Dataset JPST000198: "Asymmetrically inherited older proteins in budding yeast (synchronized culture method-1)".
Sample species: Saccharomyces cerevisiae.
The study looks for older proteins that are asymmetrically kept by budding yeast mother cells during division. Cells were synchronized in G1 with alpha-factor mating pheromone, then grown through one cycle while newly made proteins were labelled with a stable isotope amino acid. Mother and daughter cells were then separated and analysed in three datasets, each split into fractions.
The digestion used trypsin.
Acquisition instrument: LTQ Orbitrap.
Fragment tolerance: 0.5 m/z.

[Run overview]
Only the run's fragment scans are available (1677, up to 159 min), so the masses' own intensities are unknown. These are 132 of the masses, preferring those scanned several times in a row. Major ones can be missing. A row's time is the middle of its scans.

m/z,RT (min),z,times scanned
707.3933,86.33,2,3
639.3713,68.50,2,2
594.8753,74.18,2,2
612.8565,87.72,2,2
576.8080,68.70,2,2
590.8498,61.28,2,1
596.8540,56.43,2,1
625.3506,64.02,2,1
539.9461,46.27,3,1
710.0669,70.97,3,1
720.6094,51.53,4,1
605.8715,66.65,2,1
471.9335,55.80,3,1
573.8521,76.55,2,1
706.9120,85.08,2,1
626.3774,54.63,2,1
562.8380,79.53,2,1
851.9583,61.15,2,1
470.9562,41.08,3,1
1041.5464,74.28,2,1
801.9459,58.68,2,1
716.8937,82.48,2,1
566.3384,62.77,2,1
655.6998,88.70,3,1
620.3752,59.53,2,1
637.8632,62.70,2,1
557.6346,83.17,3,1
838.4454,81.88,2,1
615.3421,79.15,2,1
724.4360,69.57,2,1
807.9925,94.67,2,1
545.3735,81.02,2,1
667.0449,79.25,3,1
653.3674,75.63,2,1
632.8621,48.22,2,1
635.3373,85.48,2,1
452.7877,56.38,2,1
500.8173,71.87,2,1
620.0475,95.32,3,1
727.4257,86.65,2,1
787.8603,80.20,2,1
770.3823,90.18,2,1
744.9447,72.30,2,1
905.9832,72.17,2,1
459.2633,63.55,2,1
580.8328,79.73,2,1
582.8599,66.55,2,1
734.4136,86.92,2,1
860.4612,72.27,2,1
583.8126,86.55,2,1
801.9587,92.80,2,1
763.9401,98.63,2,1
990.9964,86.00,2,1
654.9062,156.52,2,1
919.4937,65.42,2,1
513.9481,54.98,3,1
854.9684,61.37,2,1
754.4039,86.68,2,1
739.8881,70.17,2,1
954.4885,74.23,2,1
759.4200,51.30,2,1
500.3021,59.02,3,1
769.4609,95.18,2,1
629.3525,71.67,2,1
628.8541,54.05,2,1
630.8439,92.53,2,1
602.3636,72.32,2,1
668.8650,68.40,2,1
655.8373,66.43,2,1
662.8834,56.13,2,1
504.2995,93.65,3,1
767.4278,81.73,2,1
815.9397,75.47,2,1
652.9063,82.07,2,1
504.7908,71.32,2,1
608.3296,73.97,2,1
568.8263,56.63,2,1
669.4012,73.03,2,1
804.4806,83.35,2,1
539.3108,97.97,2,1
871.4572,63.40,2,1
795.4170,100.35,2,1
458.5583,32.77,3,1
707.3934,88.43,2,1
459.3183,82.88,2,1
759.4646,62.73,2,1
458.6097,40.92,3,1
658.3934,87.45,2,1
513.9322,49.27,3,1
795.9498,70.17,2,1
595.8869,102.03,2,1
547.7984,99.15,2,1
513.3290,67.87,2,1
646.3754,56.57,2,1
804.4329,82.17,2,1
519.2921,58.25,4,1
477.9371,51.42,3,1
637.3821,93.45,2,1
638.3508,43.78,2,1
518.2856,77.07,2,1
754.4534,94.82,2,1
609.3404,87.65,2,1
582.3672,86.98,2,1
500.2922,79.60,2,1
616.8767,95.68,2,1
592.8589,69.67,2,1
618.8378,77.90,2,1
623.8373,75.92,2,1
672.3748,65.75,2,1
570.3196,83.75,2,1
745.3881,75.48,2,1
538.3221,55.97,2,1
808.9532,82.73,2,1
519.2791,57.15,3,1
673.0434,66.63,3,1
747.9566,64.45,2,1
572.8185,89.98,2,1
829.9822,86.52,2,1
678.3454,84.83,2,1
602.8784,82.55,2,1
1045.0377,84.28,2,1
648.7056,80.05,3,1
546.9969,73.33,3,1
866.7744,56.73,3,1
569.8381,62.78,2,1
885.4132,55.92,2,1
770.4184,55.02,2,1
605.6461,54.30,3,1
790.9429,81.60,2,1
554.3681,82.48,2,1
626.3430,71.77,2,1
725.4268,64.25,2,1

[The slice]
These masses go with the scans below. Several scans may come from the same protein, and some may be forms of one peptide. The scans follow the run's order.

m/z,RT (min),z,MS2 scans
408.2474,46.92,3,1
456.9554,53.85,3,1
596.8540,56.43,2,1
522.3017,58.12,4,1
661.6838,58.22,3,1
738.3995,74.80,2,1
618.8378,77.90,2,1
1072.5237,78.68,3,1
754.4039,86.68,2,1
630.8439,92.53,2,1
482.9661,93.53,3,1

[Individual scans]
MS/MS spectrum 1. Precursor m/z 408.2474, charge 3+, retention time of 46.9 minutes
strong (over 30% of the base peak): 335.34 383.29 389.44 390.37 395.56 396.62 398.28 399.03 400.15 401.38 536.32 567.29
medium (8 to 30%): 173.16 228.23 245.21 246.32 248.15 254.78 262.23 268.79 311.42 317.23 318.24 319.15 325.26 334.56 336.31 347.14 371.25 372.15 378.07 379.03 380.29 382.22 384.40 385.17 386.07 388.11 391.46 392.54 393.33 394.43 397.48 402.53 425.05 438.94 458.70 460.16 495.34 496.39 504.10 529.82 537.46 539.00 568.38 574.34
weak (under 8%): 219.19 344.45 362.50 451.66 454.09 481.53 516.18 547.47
Fragment annotation: 347.14 is y3, 460.16 is y4, 574.34 is y5, 344.45 is y6++, 399.03 is b3, 536.32 is b4, 325.26 is b5++, 438.94 is b7++, 495.34 is b8++, 539.00 is b9++, 371.25 is a3, 382.22 is b6++ or b3-NH3, 400.15 is b3 13C, 537.46 is b4 13C
Peptide call: LREHINLLSK (very strong)
Source protein: Vacuolar-sorting protein SNF7 (SNF7, P39929)

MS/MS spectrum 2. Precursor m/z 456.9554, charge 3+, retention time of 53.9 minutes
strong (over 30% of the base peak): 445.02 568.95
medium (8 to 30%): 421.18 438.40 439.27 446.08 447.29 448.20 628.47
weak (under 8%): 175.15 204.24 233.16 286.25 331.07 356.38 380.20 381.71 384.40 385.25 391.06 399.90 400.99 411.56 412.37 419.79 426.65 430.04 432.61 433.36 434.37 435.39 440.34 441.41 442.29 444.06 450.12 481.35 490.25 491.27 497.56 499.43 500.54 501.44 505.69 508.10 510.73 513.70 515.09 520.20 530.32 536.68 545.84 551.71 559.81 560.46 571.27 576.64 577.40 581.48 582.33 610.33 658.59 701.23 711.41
Fragment annotation: 481.35 is y4, 610.33 is y5, 711.41 is y6, 628.47 is y11++, 658.59 is b6, 445.02 is b8++
Peptide call: ILK(+6.02)PISTENLTK(+6.02) (strong)
Source protein: 1-acyl-sn-glycerol-3-phosphate acyltransferase (SLC1, P33333)

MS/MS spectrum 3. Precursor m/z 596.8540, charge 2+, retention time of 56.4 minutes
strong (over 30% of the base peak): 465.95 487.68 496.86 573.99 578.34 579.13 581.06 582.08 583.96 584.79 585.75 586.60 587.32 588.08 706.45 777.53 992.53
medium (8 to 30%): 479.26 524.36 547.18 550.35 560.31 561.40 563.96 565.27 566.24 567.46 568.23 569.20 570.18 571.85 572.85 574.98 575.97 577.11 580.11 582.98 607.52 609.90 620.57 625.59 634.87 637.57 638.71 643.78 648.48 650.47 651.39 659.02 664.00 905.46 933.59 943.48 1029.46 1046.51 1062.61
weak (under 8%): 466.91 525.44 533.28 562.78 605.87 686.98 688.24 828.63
Fragment annotation: 607.52 is y5, 706.45 is y6, 777.53 is y7, 905.46 is y8, 992.53 is y9, 496.86 is y9++, 588.08 is precursor-H2O++
Peptide call: VTSQAVNNLIK(+6.02) (very strong)
Source protein: Ribonuclease P/MRP protein subunit RPP1 (RPP1, P38786)

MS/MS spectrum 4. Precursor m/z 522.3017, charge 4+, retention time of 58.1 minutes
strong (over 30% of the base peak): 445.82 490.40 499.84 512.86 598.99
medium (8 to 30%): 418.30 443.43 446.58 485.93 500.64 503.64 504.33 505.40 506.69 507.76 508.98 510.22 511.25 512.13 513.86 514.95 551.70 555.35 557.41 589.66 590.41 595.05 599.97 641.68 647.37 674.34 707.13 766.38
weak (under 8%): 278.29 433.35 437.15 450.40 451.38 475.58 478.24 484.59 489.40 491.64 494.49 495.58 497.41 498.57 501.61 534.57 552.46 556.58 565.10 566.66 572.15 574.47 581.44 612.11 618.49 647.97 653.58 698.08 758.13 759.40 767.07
Fragment annotation: nothing assigned
Peptide call: unidentified

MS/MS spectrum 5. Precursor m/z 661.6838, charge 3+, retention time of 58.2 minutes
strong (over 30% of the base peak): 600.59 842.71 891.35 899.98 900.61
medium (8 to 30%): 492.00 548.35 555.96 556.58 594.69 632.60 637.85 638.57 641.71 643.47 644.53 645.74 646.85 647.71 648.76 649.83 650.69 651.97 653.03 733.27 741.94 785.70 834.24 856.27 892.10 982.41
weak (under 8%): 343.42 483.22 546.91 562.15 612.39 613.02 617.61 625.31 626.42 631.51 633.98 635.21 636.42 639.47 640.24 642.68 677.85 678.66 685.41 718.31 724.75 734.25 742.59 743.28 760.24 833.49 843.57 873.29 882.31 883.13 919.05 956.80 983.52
Fragment annotation: 548.35 is y5, 685.41 is y6, 982.41 is y9, 492.00 is y9++, 555.96 is y10++, 677.85 is y12++, 741.94 is y13++, 785.70 is y14++, 842.71 is y15++, 899.98 is y16++, 600.59 is y16+++, 760.24 is b7, 873.29 is b8, 649.83 is b12++, 919.05 is b17++, 743.28 is b7-NH3
Peptide call: ALDNSQMIKPSLHSLSNK (very strong)
Source protein: RNA polymerase-associated protein RTF1 (RTF1, P53064)

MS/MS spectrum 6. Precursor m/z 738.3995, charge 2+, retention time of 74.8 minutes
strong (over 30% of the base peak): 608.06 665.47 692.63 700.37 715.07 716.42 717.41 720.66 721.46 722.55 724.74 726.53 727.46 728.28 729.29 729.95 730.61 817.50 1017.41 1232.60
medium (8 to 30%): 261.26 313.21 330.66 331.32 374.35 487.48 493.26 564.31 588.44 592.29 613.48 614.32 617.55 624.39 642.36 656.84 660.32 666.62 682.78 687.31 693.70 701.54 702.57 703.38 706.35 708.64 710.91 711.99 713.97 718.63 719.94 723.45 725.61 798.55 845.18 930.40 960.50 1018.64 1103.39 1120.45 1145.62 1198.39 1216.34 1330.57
Fragment annotation: 331.32 is y3, 613.48 is y6, 700.37 is y7, 1120.45 is y10, 617.55 is y11++, 1017.41 is b9, 1145.62 is b10, 665.47 is b12++, 313.21 is y3-H2O, 960.50 is y9 or b8, 729.29 is precursor-H2O++, 614.32 is y6 13C, 701.54 is y7 13C
Peptide call: ELLC(+57.02)FLSPGKPSK (very strong)
Source protein: tRNA wybutosine-synthesizing protein 2 (TRM12, Q04235)

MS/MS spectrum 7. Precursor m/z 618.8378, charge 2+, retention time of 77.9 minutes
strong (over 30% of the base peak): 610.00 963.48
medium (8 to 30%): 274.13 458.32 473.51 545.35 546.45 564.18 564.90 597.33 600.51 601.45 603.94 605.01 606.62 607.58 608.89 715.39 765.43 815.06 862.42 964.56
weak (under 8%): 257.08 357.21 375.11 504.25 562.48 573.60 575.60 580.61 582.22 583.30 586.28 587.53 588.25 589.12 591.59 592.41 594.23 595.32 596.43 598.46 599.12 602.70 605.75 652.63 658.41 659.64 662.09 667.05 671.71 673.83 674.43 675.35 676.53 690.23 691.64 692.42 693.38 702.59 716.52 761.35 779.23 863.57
Fragment annotation: 458.32 is y4, 545.35 is y5, 658.41 is y6, 715.39 is y7, 963.48 is y9, 274.13 is b2, 375.11 is b3, 692.42 is b6, 779.23 is b7, 473.51 is y9-H2O++, 504.25 is b4-H2O, 674.43 is b6-H2O, 761.35 is b7-H2O, 862.42 is y8 or b8-H2O, 610.00 is precursor-H2O++, 546.45 is y5 13C, 675.35 is b6-H2O 13C, 693.38 is b6 13C, 716.52 is y7 13C, 964.56 is y9 13C
Peptide call: LC(+57.02)TFGISTPIK (very strong)
Source protein: YAP1-binding protein 1 (YBP1, P38315)

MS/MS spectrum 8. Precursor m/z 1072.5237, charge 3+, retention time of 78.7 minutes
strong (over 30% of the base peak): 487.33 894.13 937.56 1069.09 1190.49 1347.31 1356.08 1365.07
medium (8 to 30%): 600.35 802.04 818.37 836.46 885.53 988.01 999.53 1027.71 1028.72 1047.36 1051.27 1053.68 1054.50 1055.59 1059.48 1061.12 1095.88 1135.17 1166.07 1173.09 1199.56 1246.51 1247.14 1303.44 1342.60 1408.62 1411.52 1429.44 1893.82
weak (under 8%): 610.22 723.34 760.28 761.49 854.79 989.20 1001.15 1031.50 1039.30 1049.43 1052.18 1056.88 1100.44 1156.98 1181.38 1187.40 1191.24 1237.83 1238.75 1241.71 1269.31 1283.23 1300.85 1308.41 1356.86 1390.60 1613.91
Fragment annotation: 487.33 is y4, 600.35 is y5, 885.53 is y8, 999.53 is y9, 1100.44 is y10, 1187.40 is y11, 802.04 is y16++, 894.13 is y18++, 937.56 is y19++, 988.01 is y20++, 1031.50 is y21++, 1190.49 is y25++, 1247.14 is y26++, 1303.44 is y27++, 1408.62 is y29++, 610.22 is b7, 723.34 is b8, 836.46 is b9, 1241.71 is b14, 1342.60 is b15, 1613.91 is b18, 1166.07 is b26++, 1365.07 is b30++, 818.37 is b9-H2O, 1156.98 is b26-H2O++, 1356.08 is b30-H2O++
Peptide call: GASPSPIIISGSSSTSPSGPSSSSTNPMGIPTNR (strong)
Source protein: Histone promoter control protein 2 (HPC2, Q01448)

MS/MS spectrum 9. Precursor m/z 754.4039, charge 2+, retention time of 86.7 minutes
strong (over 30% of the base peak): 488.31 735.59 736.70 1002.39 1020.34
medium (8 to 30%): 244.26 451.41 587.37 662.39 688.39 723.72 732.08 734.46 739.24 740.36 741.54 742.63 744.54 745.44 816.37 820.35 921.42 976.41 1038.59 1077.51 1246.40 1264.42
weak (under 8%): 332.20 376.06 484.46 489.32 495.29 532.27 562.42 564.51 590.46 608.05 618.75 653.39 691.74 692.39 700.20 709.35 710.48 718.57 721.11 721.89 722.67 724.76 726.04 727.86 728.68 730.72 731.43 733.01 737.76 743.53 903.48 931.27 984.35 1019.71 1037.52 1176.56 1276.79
Fragment annotation: 244.26 is y2, 488.31 is y4, 587.37 is y5, 688.39 is y6, 816.37 is y8, 976.41 is y9, 1077.51 is y10, 1176.56 is y11, 662.39 is y12++, 332.20 is b3, 532.27 is b5, 692.39 is b6, 820.35 is b8, 921.42 is b9, 1020.34 is b10, 1264.42 is b12, 731.43 is b7-H2O, 903.48 is b9-H2O, 1002.39 is b10-H2O, 489.32 is y4 13C
Peptide call: ALFVTC(+57.02)GATVPFPK (very strong)
Source protein: UDP-N-acetylglucosamine transferase subunit ALG13 (ALG13, P53178)

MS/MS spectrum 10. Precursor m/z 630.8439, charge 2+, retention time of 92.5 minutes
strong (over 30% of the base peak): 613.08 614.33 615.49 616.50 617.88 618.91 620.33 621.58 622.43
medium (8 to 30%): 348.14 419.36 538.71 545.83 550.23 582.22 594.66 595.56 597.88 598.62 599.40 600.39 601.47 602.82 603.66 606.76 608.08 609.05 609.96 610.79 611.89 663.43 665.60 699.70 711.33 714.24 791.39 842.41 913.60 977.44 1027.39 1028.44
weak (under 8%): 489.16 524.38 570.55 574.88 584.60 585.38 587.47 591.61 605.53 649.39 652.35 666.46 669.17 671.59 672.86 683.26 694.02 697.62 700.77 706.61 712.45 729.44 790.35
Fragment annotation: 348.14 is y3, 550.23 is y5, 663.43 is y6, 791.39 is y7, 977.44 is y8, 489.16 is y8++, 545.83 is y9++, 711.33 is b6, 842.41 is b7, 913.60 is b8, 1027.39 is b9, 621.58 is precursor-H2O++, 712.45 is b6 13C, 1028.44 is b9 13C
Peptide call: GIIWQLMANSK (very strong)
Source protein: GTPase-activating protein GYP5 (GYP5, Q12344)

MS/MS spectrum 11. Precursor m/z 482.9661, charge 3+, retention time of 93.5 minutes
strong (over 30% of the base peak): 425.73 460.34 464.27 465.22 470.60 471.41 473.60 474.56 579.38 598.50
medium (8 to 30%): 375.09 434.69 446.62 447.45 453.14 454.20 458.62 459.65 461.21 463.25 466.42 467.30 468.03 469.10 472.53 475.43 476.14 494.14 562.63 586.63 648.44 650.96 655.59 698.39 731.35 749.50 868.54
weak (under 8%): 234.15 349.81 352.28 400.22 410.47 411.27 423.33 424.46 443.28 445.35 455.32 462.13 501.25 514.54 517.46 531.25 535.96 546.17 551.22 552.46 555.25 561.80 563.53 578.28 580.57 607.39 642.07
Fragment annotation: nothing assigned
Peptide call: no peptide assigned

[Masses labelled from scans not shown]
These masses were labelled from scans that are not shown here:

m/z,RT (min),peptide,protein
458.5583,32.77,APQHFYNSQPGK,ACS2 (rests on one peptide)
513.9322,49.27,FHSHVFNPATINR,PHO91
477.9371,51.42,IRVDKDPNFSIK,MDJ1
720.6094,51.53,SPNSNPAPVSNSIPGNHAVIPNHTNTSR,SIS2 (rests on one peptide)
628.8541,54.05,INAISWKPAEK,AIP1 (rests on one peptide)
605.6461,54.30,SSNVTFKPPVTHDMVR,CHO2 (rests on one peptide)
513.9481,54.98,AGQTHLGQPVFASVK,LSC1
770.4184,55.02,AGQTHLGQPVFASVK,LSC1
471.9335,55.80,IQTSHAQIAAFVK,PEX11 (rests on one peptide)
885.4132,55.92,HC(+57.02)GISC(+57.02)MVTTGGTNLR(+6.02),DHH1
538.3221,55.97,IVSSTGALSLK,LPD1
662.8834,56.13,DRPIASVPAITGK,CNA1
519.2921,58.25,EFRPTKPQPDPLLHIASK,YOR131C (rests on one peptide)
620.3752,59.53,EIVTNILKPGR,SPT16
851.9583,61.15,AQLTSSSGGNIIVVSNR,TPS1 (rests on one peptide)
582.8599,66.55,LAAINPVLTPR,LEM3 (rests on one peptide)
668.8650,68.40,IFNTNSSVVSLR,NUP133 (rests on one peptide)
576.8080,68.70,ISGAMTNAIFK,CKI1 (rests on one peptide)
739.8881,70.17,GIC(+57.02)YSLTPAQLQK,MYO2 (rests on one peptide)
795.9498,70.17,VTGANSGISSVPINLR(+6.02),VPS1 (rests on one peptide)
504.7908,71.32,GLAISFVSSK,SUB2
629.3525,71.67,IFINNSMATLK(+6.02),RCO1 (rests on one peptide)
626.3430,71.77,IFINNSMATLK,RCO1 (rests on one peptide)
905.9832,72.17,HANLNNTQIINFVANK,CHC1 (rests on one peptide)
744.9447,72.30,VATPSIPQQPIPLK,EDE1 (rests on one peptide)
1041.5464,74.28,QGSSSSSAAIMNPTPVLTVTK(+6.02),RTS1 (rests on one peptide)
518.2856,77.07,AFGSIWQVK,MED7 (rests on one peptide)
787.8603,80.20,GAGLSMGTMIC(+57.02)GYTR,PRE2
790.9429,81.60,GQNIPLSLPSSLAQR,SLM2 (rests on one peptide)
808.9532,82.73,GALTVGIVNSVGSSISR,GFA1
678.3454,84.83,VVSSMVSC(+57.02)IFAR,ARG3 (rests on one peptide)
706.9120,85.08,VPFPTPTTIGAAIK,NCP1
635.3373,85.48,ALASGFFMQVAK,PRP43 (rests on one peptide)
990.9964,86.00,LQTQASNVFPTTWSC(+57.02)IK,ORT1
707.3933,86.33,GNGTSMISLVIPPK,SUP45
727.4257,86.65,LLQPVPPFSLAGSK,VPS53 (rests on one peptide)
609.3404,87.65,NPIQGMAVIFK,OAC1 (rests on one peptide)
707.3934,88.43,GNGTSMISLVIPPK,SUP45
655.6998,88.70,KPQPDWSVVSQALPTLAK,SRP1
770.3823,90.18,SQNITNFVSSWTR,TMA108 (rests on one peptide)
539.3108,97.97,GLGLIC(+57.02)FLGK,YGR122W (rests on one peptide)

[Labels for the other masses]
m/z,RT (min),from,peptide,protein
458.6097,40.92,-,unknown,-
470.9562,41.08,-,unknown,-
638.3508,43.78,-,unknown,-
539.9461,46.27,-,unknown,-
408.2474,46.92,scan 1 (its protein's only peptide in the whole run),LREHINLLSK,SNF7 (rests on one peptide)
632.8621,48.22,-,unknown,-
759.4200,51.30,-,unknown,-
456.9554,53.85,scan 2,ILK(+6.02)PISTENLTK(+6.02),SLC1
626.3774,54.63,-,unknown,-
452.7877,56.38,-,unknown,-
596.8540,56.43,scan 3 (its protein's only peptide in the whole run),VTSQAVNNLIK(+6.02),RPP1 (rests on one peptide)
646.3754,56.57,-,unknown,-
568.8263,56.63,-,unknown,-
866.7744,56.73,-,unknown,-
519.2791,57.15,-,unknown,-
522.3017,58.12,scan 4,unknown,-
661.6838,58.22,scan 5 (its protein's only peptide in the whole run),ALDNSQMIKPSLHSLSNK,RTF1 (rests on one peptide)
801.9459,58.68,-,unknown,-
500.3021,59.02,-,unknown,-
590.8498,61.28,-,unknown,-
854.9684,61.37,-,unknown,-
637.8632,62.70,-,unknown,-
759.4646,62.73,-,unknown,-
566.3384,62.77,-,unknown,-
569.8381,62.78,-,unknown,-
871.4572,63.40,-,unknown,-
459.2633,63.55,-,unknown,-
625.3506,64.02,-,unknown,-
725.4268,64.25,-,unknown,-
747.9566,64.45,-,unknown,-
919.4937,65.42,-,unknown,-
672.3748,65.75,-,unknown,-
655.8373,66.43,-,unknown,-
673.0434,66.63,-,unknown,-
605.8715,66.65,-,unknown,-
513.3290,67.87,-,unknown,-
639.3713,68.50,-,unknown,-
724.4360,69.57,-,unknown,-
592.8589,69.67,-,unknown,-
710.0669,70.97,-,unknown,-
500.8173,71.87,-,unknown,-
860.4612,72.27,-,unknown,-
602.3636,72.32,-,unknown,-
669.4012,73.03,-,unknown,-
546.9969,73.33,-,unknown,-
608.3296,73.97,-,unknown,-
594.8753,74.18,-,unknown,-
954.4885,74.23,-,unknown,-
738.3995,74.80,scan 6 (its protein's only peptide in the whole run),ELLC(+57.02)FLSPGKPSK,TRM12 (rests on one peptide)
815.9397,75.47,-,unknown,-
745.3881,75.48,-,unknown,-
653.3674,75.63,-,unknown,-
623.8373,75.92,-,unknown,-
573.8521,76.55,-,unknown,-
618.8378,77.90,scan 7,LC(+57.02)TFGISTPIK,YBP1
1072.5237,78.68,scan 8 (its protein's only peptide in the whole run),GASPSPIIISGSSSTSPSGPSSSSTNPMGIPTNR,HPC2 (rests on one peptide)
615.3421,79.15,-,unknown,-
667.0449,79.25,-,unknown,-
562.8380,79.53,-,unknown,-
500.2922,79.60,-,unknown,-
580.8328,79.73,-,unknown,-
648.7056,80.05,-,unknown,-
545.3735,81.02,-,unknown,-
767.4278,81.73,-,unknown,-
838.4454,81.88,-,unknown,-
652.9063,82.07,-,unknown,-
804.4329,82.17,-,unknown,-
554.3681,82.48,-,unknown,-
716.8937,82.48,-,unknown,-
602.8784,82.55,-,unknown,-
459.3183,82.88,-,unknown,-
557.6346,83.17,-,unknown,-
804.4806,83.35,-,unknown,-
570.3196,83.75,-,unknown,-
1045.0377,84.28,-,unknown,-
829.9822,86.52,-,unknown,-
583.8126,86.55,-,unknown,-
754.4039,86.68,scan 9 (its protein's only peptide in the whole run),ALFVTC(+57.02)GATVPFPK,ALG13 (rests on one peptide)
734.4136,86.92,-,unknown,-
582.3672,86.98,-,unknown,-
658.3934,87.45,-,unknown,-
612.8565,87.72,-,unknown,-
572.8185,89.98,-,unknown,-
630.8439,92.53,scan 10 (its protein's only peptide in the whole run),GIIWQLMANSK,GYP5 (rests on one peptide)
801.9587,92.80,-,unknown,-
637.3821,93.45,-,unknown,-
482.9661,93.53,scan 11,unknown,-
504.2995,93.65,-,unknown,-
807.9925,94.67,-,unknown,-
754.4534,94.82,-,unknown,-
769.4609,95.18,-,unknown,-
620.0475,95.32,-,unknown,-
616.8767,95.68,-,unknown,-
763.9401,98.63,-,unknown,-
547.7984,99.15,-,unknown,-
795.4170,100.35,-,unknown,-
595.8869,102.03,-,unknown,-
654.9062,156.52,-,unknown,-